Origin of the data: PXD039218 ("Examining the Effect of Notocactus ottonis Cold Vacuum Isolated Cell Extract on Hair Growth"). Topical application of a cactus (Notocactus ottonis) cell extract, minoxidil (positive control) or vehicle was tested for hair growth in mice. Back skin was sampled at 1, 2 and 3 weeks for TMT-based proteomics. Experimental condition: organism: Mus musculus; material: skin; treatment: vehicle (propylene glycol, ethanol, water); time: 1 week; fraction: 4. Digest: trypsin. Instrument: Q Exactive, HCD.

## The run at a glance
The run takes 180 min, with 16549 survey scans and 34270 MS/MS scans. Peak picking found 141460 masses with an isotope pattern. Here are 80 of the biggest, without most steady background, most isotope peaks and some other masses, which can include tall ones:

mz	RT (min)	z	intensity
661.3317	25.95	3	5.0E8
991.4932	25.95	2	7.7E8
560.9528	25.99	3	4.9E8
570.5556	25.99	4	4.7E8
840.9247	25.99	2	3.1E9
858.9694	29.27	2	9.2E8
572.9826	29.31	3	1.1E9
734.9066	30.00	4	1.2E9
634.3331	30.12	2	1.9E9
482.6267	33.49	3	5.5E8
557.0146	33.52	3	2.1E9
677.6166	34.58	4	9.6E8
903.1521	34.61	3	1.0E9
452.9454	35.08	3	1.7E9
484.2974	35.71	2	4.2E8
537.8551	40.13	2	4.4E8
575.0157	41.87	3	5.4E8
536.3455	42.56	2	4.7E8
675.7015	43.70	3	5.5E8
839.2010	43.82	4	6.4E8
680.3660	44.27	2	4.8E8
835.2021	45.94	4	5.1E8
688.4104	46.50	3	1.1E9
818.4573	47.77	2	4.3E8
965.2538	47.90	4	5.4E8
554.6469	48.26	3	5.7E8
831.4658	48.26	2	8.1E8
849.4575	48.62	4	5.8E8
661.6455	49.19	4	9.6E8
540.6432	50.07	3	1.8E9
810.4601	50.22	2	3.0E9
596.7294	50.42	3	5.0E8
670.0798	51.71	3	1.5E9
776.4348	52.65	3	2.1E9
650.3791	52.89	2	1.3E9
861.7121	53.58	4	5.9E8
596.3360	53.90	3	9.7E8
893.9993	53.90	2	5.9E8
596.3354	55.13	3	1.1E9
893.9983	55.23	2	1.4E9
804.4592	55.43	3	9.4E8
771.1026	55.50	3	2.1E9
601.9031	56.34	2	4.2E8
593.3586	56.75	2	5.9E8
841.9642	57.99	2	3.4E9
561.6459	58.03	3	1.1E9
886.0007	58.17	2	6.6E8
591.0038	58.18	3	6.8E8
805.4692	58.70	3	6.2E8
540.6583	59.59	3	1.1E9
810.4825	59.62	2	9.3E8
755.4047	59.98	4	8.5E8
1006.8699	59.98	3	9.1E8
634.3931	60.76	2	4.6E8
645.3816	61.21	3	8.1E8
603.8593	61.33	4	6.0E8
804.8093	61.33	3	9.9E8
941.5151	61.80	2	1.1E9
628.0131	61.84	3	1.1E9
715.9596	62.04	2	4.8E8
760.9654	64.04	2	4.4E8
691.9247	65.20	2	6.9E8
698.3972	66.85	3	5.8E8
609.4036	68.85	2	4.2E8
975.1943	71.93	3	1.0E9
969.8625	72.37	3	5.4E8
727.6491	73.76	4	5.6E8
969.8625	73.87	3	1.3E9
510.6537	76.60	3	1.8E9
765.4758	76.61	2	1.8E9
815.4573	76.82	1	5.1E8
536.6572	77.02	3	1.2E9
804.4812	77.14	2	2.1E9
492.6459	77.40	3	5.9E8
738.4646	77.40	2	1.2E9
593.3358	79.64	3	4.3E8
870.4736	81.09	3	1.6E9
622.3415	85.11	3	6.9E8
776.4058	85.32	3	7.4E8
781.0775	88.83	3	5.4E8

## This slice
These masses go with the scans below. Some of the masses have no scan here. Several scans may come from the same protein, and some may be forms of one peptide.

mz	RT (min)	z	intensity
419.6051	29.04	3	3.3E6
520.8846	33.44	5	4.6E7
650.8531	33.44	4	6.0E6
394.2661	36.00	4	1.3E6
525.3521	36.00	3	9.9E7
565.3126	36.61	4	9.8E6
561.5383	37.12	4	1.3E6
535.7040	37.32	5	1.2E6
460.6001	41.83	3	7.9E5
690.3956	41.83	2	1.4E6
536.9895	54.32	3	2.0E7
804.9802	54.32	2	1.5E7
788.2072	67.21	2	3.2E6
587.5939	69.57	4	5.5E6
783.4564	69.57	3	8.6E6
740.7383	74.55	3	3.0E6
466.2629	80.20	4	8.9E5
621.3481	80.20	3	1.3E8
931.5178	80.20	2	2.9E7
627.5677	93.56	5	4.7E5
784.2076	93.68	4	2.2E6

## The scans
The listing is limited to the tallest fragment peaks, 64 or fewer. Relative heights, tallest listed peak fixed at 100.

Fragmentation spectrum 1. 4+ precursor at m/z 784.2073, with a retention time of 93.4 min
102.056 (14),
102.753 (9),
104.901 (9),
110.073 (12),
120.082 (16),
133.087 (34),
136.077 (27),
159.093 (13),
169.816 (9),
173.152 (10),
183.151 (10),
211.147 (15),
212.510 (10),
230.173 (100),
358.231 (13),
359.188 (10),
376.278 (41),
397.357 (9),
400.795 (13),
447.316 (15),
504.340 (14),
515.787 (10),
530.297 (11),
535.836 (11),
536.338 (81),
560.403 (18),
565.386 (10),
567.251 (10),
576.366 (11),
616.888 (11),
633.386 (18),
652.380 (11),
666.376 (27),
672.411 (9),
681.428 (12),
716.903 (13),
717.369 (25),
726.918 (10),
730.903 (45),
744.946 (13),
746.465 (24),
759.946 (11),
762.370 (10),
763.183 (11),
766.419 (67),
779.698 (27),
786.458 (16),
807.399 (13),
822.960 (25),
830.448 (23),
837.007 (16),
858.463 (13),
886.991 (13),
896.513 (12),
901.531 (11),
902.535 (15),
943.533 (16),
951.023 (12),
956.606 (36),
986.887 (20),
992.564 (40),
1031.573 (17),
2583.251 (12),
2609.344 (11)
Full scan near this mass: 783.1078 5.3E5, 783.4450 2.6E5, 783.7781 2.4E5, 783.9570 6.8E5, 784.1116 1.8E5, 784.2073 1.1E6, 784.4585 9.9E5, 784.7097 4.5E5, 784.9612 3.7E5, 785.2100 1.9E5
Candidates, best first:
1) (tmt)-QK(tmt)LQDMEEALQQAK(tmt)EDLAK(tmt) picked at isotope +1 (almost certain)
From: Keratin, type II cytoskeletal 1b (Krt77, Q6IFZ6, Mus musculus) (or a close relative)
Ions assigned: 102.056 E immonium, 230.173 whole tag, 358.231 b1+, 376.278 y1+, 447.316 y2+, 536.338 b5++, 560.403 y3+, 616.888 y7++, 666.376 b7++, 672.411 y8-NH3++, 730.903 b8++, 744.946 y9++, 766.419 b9++, 779.698 prec-NH3++++, 786.458 y5-H2O+, 822.960 b10++, 837.007 y11++, 886.991 b11++, 901.531 y12++, 951.023 b12++, 1031.573 y14++

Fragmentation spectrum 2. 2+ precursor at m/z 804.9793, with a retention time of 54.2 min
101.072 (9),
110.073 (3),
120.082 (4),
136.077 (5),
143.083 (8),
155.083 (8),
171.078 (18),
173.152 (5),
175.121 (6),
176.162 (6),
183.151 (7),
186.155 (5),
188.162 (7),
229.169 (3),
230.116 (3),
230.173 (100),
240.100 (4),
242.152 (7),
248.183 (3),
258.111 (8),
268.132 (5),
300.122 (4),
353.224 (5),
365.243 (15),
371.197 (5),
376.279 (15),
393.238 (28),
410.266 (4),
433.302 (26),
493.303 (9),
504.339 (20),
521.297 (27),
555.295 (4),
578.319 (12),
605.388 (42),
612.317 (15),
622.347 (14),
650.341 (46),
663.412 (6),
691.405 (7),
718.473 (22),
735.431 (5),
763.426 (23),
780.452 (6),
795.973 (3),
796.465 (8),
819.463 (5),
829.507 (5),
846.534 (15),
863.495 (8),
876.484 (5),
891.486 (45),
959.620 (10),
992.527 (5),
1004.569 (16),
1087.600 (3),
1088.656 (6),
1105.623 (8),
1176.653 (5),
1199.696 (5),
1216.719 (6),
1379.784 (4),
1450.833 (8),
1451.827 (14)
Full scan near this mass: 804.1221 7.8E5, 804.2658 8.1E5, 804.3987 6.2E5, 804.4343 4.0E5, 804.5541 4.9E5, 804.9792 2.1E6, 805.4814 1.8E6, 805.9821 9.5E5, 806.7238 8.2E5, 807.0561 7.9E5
Candidates, best first:
1) (tmt)-YQELQITAGK(tmt) (almost certain)
From: Keratin, type II cytoskeletal 1b (Krt77, Q6IFZ6, Mus musculus) (or a close relative)
Ions assigned: 101.072 Q immonium, 136.077 Y immonium, 230.116 int(TAG), 230.173 whole tag, 240.100 int(QE-H2O), 242.152 int(LQ), 258.111 int(QE), 365.243 a1+, 371.197 int(QEL), 376.279 y1+, 393.238 b1+, 433.302 y2+, 493.303 a2+, 504.339 y3+, 521.297 b2+, 605.388 y4+, 622.347 a3+, 650.341 b3+, 718.473 y5+, 735.431 a4+, 763.426 b4+, 795.973 prec-H2O++, 796.465 prec-NH3++, 829.507 y6-NH3+, 846.534 y6+, 863.495 a5+, 891.486 b5+, 959.620 y7+, 1004.569 b6+, 1087.600 b7-H2O+, 1088.656 y8+, 1105.623 b7+, 1176.653 b8+, 1199.696 y9-NH3+, 1216.719 y9+

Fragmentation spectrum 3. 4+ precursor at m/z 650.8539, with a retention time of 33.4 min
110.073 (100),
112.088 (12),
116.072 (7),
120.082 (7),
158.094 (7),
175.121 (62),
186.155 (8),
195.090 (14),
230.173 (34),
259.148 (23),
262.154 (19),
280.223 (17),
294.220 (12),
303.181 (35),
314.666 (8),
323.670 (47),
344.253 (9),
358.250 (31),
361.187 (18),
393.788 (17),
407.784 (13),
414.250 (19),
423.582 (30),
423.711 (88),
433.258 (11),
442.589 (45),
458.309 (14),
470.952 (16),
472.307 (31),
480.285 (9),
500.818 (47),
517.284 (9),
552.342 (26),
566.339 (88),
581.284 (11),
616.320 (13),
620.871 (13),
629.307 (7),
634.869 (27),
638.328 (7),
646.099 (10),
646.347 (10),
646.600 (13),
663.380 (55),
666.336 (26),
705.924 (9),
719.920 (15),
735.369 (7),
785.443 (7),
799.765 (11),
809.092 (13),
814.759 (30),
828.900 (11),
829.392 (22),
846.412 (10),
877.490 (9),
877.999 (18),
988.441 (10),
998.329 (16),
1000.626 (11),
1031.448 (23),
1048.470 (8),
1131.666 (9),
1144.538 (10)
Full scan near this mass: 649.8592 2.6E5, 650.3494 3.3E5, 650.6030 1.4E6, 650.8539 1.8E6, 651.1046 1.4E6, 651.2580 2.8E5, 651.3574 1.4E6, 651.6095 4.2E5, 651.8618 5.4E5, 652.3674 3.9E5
Candidates, best first:
1) (tmt)-K(tmt)QVEGMHGLISDAEERGER picked at isotope +1 (almost certain)
From: Keratin, type II cytoskeletal 1b (Krt77, Q6IFZ6, Mus musculus) (or a close relative)
Ions assigned: 110.073 H immonium, 112.088 R-NH3 immonium, 158.094 y1-NH3+, 175.121 y1+, 195.090 int(HG), 230.173 whole tag, 259.148 y4++, 294.220 b1++, 314.666 y5-H2O++, 323.670 y5++, 358.250 b2++, 361.187 y3+, 407.784 b3++, 423.582 b7+++, 423.711 y7++, 442.589 b8+++, 472.307 b4++, 480.285 b9+++, 500.818 b5++, 517.284 y4+, 566.339 b6++, 581.284 y10++, 629.307 y5-NH3+, 634.869 b7++, 646.099 prec-H2O++++, 646.347 prec-NH3++++, 646.600 prec-NH3++++ M+1, 663.380 b8++, 666.336 y12++, 719.920 b9++, 809.092 b18+++, 828.900 y15++, 829.392 y7-NH3+, 846.412 y7+, 877.490 b12++, 877.999 b12++ M+1, 1000.626 b5+, 1031.448 y9-NH3+, 1048.470 y9+, 1131.666 b6+, 1144.538 y10-NH3+

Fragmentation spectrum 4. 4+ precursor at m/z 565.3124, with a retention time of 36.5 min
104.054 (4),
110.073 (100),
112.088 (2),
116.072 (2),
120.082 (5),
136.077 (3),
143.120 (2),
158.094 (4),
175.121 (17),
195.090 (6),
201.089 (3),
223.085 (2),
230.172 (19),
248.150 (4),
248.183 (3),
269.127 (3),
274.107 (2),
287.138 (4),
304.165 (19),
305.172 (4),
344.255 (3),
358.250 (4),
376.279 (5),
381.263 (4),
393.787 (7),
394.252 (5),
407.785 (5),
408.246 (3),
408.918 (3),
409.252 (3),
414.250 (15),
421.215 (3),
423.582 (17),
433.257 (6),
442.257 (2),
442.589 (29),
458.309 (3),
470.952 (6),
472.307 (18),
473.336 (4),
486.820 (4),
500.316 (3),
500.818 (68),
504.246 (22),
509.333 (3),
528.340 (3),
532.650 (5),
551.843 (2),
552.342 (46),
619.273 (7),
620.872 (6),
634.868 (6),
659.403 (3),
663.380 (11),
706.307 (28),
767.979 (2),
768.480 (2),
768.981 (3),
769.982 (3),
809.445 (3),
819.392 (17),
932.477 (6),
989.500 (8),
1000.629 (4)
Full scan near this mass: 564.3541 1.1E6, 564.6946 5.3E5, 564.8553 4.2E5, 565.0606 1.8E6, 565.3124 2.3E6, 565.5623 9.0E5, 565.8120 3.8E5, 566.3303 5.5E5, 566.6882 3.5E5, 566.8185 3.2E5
Candidates, best first:
1) (tmt)-K(tmt)QVEGMHGLISDAEER picked at isotope +1 (almost certain)
From: Keratin, type II cytoskeletal 1b (Krt77, Q6IFZ6, Mus musculus) (or a close relative)
Ions assigned: 104.054 M immonium, 110.073 H immonium, 112.088 R-NH3 immonium, 158.094 y1-NH3+, 175.121 y1+, 195.090 int(HG), 201.089 int(AE), 230.172 whole tag, 274.107 int(SDA), 287.138 y2-NH3+, 304.165 y2+, 358.250 b2++, 407.785 b3++, 423.582 b7+++, 442.589 b8+++, 472.307 b4++, 500.818 b5++, 504.246 y4+, 619.273 y5+, 634.868 b7++, 663.380 b8++, 706.307 y6+, 819.392 y7+, 932.477 y8+, 989.500 y9+, 1000.629 b5+

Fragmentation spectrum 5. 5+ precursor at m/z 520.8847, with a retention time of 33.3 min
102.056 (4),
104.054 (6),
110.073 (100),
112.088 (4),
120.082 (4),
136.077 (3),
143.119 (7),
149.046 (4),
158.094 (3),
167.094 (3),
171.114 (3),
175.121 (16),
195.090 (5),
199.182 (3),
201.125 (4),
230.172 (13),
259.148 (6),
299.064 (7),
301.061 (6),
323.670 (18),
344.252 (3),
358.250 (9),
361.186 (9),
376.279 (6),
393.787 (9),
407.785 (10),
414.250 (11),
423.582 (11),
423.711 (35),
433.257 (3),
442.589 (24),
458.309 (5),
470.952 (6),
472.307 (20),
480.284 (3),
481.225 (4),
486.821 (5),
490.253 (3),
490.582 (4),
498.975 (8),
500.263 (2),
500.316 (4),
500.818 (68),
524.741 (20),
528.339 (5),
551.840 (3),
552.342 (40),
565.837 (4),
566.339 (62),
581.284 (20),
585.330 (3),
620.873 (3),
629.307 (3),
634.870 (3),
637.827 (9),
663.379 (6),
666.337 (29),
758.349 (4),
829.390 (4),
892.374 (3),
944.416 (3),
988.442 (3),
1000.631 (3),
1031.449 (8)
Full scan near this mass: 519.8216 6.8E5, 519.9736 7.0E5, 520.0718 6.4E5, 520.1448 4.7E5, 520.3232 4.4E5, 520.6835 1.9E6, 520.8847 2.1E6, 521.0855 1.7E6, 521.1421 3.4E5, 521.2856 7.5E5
Candidates, best first:
1) (tmt)-K(tmt)QVEGMHGLISDAEERGER picked at isotope +1 (almost certain)
From: Keratin, type II cytoskeletal 1b (Krt77, Q6IFZ6, Mus musculus) (or a close relative)
Ions assigned: 102.056 E immonium, 104.054 M immonium, 110.073 H immonium, 112.088 R-NH3 immonium, 143.119 int(GL-CO), 158.094 y1-NH3+, 167.094 int(HG-CO), 171.114 int(GL), 175.121 y1+, 195.090 int(HG), 201.125 int(IS), 230.172 whole tag, 259.148 y4++, 323.670 y5++, 358.250 b2++, 361.186 y3+, 407.785 b3++, 423.582 b7+++, 423.711 y7++, 442.589 b8+++, 472.307 b4++, 480.284 b9+++, 481.225 y8++, 490.253 y13+++, 500.263 y4-NH3+, 500.818 b5++, 524.741 y9++, 566.339 b6++, 581.284 y10++, 585.330 b12+++, 629.307 y5-NH3+, 634.870 b7++, 637.827 y11++, 663.379 b8++, 666.337 y12++, 758.349 y6-NH3+, 829.390 y7-NH3+, 944.416 y8-NH3+, 1000.631 b5+, 1031.449 y9-NH3+

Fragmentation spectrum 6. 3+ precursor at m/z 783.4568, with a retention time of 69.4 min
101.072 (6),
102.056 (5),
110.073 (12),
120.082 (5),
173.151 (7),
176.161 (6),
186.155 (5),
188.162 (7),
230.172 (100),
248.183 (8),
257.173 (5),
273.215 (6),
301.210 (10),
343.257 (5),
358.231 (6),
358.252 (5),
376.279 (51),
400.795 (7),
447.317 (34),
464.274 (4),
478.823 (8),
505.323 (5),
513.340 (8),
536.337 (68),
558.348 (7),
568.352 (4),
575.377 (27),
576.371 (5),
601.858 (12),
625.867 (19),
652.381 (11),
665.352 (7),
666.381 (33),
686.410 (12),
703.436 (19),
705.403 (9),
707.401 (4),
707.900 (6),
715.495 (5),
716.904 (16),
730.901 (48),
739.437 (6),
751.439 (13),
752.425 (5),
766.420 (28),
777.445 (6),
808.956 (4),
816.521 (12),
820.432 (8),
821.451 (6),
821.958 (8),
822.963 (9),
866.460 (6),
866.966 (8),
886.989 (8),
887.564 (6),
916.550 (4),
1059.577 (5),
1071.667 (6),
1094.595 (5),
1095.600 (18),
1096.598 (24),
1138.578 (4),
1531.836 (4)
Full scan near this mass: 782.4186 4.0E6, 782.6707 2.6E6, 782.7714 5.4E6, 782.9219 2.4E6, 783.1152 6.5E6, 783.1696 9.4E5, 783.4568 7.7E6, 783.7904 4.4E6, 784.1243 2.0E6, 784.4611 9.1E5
Candidates, best first:
1) (tmt)-QK(tmt)LQDMEEALQQAK(tmt) picked at isotope +1 (almost certain)
From: Keratin, type II cytoskeletal 1b (Krt77, Q6IFZ6, Mus musculus) (or a close relative)
Ions assigned: 101.072 Q immonium, 102.056 E immonium, 230.172 whole tag, 358.231 b1+, 358.252 b2++, 376.279 y1+, 447.317 y2+, 478.823 b4++, 536.337 b5++, 558.348 y3-NH3+, 575.377 y3+, 601.858 b6++, 666.381 b7++, 686.410 y4-NH3+, 703.436 y4+, 715.495 b2+, 730.901 b8++, 766.420 b9++, 777.445 prec-NH3+++, 816.521 y5+, 822.963 b10++, 886.989 b11++, 887.564 y6+, 1071.667 b5+, 1531.836 b9+

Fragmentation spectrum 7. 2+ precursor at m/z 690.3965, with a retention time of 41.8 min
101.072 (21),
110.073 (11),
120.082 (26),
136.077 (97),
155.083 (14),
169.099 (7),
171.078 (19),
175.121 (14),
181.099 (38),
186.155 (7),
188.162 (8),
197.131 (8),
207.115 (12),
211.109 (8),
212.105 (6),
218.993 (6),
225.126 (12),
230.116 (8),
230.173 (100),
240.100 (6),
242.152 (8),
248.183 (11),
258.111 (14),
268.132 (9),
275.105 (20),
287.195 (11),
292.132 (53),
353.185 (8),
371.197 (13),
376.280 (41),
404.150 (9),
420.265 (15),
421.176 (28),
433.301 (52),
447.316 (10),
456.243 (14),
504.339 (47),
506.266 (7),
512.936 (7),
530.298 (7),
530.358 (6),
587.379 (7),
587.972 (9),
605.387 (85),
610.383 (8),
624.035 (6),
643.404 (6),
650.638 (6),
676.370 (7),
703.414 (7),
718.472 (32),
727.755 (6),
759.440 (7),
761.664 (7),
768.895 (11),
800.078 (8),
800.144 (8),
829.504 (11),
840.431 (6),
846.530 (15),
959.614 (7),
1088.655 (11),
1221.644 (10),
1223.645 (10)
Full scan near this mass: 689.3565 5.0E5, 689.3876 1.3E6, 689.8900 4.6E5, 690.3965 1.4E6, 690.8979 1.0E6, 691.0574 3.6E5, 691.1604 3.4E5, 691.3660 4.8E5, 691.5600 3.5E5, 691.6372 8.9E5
Against scan 2, this peptide measures about 229.17 Da lighter. Recurring here: that scan's y1+, y2+, y3+, y4+, y5+, y6+, y7+ and y8+. Shifted by that mass: scan 2's b2+ to 292.132, b3+ to 421.176.
Candidates, best first:
1) YQELQITAGK(tmt) (almost certain)
From: Keratin, type II cytoskeletal 1b (Krt77, Q6IFZ6, Mus musculus) (or a close relative)
Ions assigned: 101.072 Q immonium, 136.077 Y immonium, 212.105 int(TAG-H2O), 230.116 int(TAG), 230.173 whole tag, 240.100 int(QE-H2O), 242.152 int(LQ), 258.111 int(QE), 275.105 b2-NH3+, 292.132 b2+, 353.185 int(QEL-H2O), 371.197 int(QEL), 376.280 y1+, 404.150 b3-NH3+, 421.176 b3+, 433.301 y2+, 504.339 y3+, 587.379 y4-H2O+, 605.387 y4+, 718.472 y5+, 829.504 y6-NH3+, 846.530 y6+, 959.614 y7+, 1088.655 y8+

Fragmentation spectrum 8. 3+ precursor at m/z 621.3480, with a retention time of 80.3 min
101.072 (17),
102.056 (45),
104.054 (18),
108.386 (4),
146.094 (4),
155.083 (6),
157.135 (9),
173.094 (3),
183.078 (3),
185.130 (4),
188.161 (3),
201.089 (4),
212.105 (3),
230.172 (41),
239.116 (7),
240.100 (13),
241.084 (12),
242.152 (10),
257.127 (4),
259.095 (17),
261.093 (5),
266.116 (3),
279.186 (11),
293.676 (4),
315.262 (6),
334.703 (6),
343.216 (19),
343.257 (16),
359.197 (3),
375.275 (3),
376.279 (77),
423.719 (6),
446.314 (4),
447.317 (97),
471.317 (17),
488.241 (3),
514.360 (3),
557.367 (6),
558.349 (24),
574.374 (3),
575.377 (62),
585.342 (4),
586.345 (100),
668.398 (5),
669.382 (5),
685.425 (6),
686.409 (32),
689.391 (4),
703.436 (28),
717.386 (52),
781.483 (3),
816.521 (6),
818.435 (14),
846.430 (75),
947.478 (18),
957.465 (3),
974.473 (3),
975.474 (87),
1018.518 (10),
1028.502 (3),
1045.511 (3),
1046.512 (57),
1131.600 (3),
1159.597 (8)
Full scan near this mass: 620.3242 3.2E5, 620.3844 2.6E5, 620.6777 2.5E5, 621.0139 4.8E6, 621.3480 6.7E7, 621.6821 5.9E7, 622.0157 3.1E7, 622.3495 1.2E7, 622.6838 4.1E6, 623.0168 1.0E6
Candidates, best first:
1) (tmt)-LQDMEEALQQAK(tmt) (almost certain)
From: Keratin, type II cytoskeletal 1b (Krt77, Q6IFZ6, Mus musculus) (or a close relative)
Ions assigned: 101.072 Q immonium, 102.056 E immonium, 104.054 M immonium, 157.135 int(AL-CO), 173.094 int(EA-CO), 183.078 int(EA-H2O), 185.130 int(AL), 201.089 int(EA), 230.172 whole tag, 241.084 int(EE-H2O), 242.152 int(LQ), 257.127 int(QQ), 259.095 int(EE), 261.093 int(ME), 315.262 a1+, 343.257 b1+, 376.279 y1+, 447.317 y2+, 471.317 b2+, 557.367 y3-H2O+, 558.349 a3+, 575.377 y3+, 586.345 b3+, 685.425 y4-H2O+, 686.409 y4-NH3+, 689.391 a4+, 703.436 y4+, 717.386 b4+, 816.521 y5+, 818.435 a5+, 846.430 b5+, 947.478 a6+, 957.465 b6-H2O+, 975.474 b6+, 1018.518 a7+, 1028.502 b7-H2O+, 1046.512 b7+, 1131.600 a8+, 1159.597 b8+

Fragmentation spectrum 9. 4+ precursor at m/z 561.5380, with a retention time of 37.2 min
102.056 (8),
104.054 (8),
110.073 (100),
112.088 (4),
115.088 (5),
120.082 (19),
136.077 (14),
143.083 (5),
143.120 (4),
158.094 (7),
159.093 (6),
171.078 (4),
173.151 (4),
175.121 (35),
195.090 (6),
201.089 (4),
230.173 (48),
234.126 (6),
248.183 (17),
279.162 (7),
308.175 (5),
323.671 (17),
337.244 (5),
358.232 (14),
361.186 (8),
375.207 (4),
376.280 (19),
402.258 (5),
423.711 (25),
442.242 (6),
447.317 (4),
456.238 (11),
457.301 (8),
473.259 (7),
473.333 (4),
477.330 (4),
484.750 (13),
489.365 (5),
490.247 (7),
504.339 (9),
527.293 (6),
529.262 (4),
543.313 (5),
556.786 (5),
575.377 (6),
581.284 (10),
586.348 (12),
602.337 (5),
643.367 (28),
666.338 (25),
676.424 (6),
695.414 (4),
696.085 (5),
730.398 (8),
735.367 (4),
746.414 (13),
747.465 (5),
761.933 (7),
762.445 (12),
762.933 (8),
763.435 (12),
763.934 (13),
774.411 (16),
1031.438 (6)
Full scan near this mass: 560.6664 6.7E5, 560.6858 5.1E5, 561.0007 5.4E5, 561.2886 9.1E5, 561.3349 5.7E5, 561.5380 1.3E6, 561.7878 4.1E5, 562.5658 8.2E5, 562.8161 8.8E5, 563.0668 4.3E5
Candidates, best first:
1) (tmt)-QVEGMHGLISDAEERGER picked at isotope +1 (almost certain)
From: Keratin, type II cytoskeletal 1b (Krt77, Q6IFZ6, Mus musculus) (or a close relative)
Ions assigned: 102.056 E immonium, 104.054 M immonium, 110.073 H immonium, 112.088 R-NH3 immonium, 158.094 y1-NH3+, 175.121 y1+, 195.090 int(HG), 201.089 int(AE), 230.173 whole tag, 308.175 int(HGL), 323.671 y5++, 358.232 b1+, 361.186 y3+, 423.711 y7++, 456.238 b6++, 457.301 b2+, 484.750 b7++, 490.247 y13+++, 556.786 prec-H2O++++, 581.284 y10++, 586.348 b3+, 643.367 b4+, 666.338 y12++, 746.414 a5+, 774.411 b5+

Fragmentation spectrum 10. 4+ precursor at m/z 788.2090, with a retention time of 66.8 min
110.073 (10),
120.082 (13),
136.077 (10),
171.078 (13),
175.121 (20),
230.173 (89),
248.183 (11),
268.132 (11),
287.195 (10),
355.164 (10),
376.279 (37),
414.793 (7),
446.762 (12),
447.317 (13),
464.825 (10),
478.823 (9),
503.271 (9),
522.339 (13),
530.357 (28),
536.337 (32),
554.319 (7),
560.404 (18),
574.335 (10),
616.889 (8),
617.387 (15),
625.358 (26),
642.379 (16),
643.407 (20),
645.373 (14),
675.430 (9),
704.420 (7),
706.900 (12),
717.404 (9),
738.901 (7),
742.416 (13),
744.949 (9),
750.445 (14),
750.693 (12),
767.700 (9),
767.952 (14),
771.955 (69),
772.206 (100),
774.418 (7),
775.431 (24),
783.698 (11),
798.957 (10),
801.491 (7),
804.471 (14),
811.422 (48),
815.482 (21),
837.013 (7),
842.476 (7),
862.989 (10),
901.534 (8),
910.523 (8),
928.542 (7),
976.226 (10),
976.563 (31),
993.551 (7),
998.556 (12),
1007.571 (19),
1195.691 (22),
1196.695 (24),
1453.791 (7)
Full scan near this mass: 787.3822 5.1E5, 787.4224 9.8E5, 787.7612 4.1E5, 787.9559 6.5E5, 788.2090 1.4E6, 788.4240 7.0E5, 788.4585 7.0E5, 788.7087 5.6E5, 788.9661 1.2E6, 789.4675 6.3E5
Candidates, best first:
1) (tmt)-QK(tmt)LQDM(ox)EEALQQAK(tmt)EDLAK(tmt) picked at isotope +1 (almost certain)
From: Keratin, type II cytoskeletal 1b (Krt77, Q6IFZ6, Mus musculus) (or a close relative)
Ions assigned: 230.173 whole tag, 376.279 y1+, 414.793 b3++, 447.317 y2+, 478.823 b4++, 536.337 b5++, 560.404 y3+, 616.889 y7++, 617.387 y7++ M+1, 675.430 y4+, 738.901 b8++, 744.949 y9++, 771.955 prec-CH4SO++++, 772.206 prec-CH4SO++++ M+1, 774.418 b9++, 783.698 prec-NH3++++, 801.491 y10++, 804.471 y5+, 837.013 y11++, 901.534 y12++

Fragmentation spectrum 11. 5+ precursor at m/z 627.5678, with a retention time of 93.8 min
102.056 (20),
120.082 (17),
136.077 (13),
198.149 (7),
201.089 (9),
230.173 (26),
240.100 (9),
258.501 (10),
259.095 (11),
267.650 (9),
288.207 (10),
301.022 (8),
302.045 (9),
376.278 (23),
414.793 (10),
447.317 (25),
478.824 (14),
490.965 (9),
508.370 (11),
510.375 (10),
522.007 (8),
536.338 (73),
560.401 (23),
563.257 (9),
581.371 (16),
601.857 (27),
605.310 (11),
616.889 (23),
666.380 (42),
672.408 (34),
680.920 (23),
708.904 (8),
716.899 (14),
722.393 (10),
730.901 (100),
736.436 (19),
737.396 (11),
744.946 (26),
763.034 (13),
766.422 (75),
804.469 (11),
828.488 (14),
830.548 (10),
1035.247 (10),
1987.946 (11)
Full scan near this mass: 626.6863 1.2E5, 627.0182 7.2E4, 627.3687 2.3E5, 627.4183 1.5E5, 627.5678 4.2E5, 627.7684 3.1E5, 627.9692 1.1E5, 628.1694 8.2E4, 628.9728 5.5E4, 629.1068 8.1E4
Candidates, best first:
1) (tmt)-QK(tmt)LQDMEEALQQAK(tmt)EDLAK(tmt) picked at isotope +1 (almost certain)
From: Keratin, type II cytoskeletal 1b (Krt77, Q6IFZ6, Mus musculus) (or a close relative)
Ions assigned: 102.056 E immonium, 201.089 int(EA), 230.173 whole tag, 259.095 int(EE), 376.278 y1+, 414.793 b3++, 447.317 y2+, 478.824 b4++, 536.338 b5++, 560.401 y3+, 581.371 y6++, 601.857 b6++, 616.889 y7++, 666.380 b7++, 672.408 y8-NH3++, 680.920 y8++, 722.393 b8-NH3++, 730.901 b8++, 736.436 y9-NH3++, 744.946 y9++, 766.422 b9++, 804.469 y5+

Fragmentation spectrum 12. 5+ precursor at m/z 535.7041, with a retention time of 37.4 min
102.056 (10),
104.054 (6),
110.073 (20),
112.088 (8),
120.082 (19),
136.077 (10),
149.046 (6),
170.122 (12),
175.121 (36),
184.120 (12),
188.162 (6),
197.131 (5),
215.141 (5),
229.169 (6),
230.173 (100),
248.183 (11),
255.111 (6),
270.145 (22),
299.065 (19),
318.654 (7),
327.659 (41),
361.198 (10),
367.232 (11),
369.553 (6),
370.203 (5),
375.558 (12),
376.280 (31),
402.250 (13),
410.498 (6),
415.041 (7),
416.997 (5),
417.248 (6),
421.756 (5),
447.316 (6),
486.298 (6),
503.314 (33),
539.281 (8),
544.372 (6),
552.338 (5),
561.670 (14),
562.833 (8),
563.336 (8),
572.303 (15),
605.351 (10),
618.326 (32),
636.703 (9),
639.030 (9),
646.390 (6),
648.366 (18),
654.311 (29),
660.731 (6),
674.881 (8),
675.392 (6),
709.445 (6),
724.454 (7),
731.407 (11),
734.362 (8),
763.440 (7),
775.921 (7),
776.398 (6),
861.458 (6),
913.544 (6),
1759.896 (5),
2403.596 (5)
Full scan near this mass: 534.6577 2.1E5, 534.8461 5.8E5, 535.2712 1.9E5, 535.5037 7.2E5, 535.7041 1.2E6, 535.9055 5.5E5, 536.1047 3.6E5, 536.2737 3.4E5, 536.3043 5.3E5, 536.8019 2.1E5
Candidates, best first:
1) (tmt)-HGDDLK(tmt)NSK(tmt)MEISELNR picked at isotope +1 (almost certain)
From: Keratin, type II cytoskeletal 1b (Krt77, Q6IFZ6, Mus musculus) (or a close relative)
Ions assigned: 102.056 E immonium, 104.054 M immonium, 110.073 H immonium, 112.088 R-NH3 immonium, 175.121 y1+, 184.120 b1++, 230.173 whole tag, 270.145 b3++, 318.654 b4-H2O++, 327.659 b4++, 367.232 b1+, 375.558 b6+++, 402.250 y3+, 539.281 b3+, 561.670 b9+++, 562.833 b6++, 563.336 b6++ M+1, 605.351 b10+++, 618.326 y5+, 648.366 b11+++, 654.311 b4+, 674.881 y9++, 731.407 y6+

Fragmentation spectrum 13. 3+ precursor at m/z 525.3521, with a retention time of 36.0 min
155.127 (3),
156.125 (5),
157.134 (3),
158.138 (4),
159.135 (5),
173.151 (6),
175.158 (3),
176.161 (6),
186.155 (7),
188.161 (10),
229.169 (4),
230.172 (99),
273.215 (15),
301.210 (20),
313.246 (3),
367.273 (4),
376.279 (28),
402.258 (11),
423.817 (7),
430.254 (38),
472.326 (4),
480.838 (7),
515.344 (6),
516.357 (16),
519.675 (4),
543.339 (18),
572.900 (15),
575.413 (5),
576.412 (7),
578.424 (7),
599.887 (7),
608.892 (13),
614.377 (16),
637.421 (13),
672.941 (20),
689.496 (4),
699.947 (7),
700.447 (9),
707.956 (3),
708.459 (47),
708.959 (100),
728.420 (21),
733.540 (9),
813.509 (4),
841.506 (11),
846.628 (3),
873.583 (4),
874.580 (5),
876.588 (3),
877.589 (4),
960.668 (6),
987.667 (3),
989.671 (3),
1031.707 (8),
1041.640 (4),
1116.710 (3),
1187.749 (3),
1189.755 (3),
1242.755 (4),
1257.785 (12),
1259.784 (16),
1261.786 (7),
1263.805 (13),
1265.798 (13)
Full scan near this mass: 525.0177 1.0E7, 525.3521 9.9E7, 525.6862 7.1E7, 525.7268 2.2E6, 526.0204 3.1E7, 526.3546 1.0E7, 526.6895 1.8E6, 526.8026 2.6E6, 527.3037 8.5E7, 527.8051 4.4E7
Candidates, best first:
1) (tmt)-AEIANIK(tmt)K(tmt) (almost certain)
From: Keratin, type II cytoskeletal 1b (Krt77, Q6IFZ6, Mus musculus) (or a close relative)
Ions assigned: 230.172 whole tag, 273.215 a1+, 301.210 b1+, 367.273 y2++, 376.279 y1+, 402.258 a2+, 423.817 y3++, 430.254 b2+, 472.326 y4-NH3++, 480.838 y4++, 515.344 a3+, 516.357 y5++, 519.675 prec-NH3+++, 543.339 b3+, 572.900 y6++, 599.887 b7++, 614.377 b4+, 637.421 y7++, 728.420 b5+, 733.540 y2+, 813.509 a6+, 841.506 b6+, 846.628 y3+, 960.668 y4+, 1031.707 y5+

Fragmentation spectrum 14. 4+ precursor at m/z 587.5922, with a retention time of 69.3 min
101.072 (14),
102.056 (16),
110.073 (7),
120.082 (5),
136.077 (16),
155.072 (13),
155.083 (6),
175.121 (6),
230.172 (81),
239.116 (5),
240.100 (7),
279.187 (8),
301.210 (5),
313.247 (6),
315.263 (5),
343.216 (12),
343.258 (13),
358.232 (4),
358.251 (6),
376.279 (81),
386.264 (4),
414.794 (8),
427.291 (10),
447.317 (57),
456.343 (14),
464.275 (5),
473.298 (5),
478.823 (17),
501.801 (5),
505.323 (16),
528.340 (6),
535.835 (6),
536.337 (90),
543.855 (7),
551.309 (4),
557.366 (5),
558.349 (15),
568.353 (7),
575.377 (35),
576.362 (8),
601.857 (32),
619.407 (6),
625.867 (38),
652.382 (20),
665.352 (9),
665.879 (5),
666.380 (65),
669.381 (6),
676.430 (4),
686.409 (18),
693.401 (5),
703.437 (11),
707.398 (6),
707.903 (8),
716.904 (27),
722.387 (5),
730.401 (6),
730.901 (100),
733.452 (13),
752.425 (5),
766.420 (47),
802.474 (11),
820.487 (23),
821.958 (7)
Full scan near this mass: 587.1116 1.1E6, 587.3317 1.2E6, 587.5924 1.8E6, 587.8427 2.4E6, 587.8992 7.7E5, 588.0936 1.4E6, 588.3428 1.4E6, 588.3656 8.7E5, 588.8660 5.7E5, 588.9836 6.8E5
Relative to scan 8, the neutral mass is about 485.32 Da heavier. Recurring here: scan 8's y1+, y2+, y3+ and y4+.
Candidates, best first:
1) (tmt)-QK(tmt)LQDMEEALQQAK(tmt) (almost certain)
From: Keratin, type II cytoskeletal 1b (Krt77, Q6IFZ6, Mus musculus) (or a close relative)
Ions assigned: 101.072 Q immonium, 102.056 E immonium, 230.172 whole tag, 358.232 b1+, 358.251 b2++, 376.279 y1+, 414.794 b3++, 447.317 y2+, 478.823 b4++, 536.337 b5++, 557.366 y3-H2O+, 558.349 y3-NH3+, 575.377 y3+, 601.857 b6++, 666.380 b7++, 686.409 y4-NH3+, 703.437 y4+, 722.387 b8-NH3++, 730.901 b8++, 766.420 b9++

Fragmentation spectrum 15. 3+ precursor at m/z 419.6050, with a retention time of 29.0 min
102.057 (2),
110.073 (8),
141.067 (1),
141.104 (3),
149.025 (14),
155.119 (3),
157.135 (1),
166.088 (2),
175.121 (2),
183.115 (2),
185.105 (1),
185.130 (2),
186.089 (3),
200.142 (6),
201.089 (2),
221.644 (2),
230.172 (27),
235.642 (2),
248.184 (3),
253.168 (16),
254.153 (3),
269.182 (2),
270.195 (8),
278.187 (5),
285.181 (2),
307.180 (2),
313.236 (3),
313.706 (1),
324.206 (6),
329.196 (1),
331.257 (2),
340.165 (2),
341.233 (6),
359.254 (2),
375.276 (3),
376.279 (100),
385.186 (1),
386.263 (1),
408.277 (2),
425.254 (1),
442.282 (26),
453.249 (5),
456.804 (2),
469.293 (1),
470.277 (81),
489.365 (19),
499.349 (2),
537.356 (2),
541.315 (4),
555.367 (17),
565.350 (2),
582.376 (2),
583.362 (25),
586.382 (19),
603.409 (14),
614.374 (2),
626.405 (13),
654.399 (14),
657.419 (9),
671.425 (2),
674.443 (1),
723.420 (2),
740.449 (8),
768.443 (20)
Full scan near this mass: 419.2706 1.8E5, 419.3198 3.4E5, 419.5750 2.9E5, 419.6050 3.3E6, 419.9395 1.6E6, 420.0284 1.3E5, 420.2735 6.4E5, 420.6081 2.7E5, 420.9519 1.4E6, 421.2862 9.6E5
Candidates, best first:
1) LRAEIANIK(tmt) (almost certain)
From: Keratin, type II cytoskeletal 1b (Krt77, Q6IFZ6, Mus musculus) (or a close relative)
Ions assigned: 102.057 E immonium, 157.135 int(IA-CO), 185.130 int(IA), 186.089 int(AN), 201.089 int(AE), 230.172 whole tag, 235.642 b4++, 253.168 b2-NH3+, 270.195 b2+, 313.236 a3+, 324.206 b3-NH3+, 341.233 b3+, 359.254 y1-NH3+, 376.279 y1+, 442.282 a4+, 453.249 b4-NH3+, 470.277 b4+, 489.365 y2+, 555.367 a5+, 565.350 b5-H2O+, 583.362 b5+, 586.382 y3-NH3+, 603.409 y3+, 626.405 a6+, 654.399 b6+, 657.419 y4-NH3+, 674.443 y4+, 740.449 a7+, 768.443 b7+

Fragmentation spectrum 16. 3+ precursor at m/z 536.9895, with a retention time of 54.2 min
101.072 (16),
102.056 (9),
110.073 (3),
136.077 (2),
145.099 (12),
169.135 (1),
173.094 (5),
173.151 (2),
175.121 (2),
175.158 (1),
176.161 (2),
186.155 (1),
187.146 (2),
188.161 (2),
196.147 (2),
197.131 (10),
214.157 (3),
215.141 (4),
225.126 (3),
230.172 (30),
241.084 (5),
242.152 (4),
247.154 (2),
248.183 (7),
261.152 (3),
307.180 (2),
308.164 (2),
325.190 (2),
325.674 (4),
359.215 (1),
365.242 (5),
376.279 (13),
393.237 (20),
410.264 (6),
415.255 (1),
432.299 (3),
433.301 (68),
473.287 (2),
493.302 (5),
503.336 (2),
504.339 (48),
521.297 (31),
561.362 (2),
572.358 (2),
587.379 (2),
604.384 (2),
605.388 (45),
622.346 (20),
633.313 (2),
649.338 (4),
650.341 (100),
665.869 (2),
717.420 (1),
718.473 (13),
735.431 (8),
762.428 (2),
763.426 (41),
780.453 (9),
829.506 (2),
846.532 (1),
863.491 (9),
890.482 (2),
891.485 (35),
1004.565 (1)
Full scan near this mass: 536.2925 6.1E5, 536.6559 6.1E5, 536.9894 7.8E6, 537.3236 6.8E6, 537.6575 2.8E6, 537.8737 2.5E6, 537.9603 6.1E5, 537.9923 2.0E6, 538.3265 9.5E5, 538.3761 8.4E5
Same neutral mass as scan 2, at another charge and at about the same time. Recurring here: scan 2's b5+, b6+, y1+, y2+, y3+, y4+, y5+ and y6+.
Candidates, best first:
1) (tmt)-YQELQITAGK(tmt) (almost certain)
From: Keratin, type II cytoskeletal 1b (Krt77, Q6IFZ6, Mus musculus) (or a close relative)
Ions assigned: 101.072 Q immonium, 102.056 E immonium, 136.077 Y immonium, 145.099 int(TA-CO), 173.094 int(TA), 187.146 int(IT-CO), 197.131 int(IT-H2O), 214.157 int(LQ-CO), 215.141 int(IT), 230.172 whole tag, 242.152 int(LQ), 365.242 a1+, 376.279 y1+, 393.237 b1+, 415.255 y6-NH3++, 433.301 y2+, 493.302 a2+, 504.339 y3+, 521.297 b2+, 587.379 y4-H2O+, 605.388 y4+, 622.346 a3+, 633.313 b3-NH3+, 650.341 b3+, 718.473 y5+, 735.431 a4+, 763.426 b4+, 829.506 y6-NH3+, 846.532 y6+, 863.491 a5+, 891.485 b5+, 1004.565 b6+

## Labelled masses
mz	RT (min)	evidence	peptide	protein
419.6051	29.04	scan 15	LRAEIANIK(tmt)	Krt77 (or a close relative)
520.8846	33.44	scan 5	(tmt)-K(tmt)QVEGMHGLISDAEERGER picked at isotope +1	Krt77 (or a close relative)
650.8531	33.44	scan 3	(tmt)-K(tmt)QVEGMHGLISDAEERGER picked at isotope +1	Krt77 (or a close relative)
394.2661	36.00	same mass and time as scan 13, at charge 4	(tmt)-AEIANIK(tmt)K(tmt)	Krt77 (or a close relative)
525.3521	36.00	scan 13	(tmt)-AEIANIK(tmt)K(tmt)	Krt77 (or a close relative)
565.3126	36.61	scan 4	(tmt)-K(tmt)QVEGMHGLISDAEER picked at isotope +1	Krt77 (or a close relative)
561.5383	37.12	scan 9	(tmt)-QVEGMHGLISDAEERGER picked at isotope +1	Krt77 (or a close relative)
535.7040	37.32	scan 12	(tmt)-HGDDLK(tmt)NSK(tmt)MEISELNR picked at isotope +1	Krt77 (or a close relative)
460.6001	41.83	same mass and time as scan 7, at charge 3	YQELQITAGK(tmt)	Krt77 (or a close relative)
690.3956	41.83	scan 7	YQELQITAGK(tmt)	Krt77 (or a close relative)
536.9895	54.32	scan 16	(tmt)-YQELQITAGK(tmt)	Krt77 (or a close relative)
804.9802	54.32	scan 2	(tmt)-YQELQITAGK(tmt)	Krt77 (or a close relative)
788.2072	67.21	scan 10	(tmt)-QK(tmt)LQDM(ox)EEALQQAK(tmt)EDLAK(tmt) picked at isotope +1	Krt77 (or a close relative)
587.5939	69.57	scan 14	(tmt)-QK(tmt)LQDMEEALQQAK(tmt)	Krt77 (or a close relative)
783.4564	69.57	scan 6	(tmt)-QK(tmt)LQDMEEALQQAK(tmt) picked at isotope +1	Krt77 (or a close relative)
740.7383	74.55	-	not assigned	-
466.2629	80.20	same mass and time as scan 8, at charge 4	(tmt)-LQDMEEALQQAK(tmt)	Krt77 (or a close relative)
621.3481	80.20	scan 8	(tmt)-LQDMEEALQQAK(tmt)	Krt77 (or a close relative)
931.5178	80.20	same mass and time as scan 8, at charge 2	(tmt)-LQDMEEALQQAK(tmt)	Krt77 (or a close relative)
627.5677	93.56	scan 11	(tmt)-QK(tmt)LQDMEEALQQAK(tmt)EDLAK(tmt) picked at isotope +1	Krt77 (or a close relative)
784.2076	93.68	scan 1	(tmt)-QK(tmt)LQDMEEALQQAK(tmt)EDLAK(tmt) picked at isotope +1	Krt77 (or a close relative)

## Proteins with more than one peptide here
- Scans 1, 2, 3, 4, 5, 6, 7, 8, 9, 10, 11, 12, 13, 14, 15 and 16: 10 peptides of Keratin, type II cytoskeletal 1b (Krt77, Q6IFZ6, Mus musculus). These scans cover residues 364-390, 395-422 and 429-447 of its 572 residues.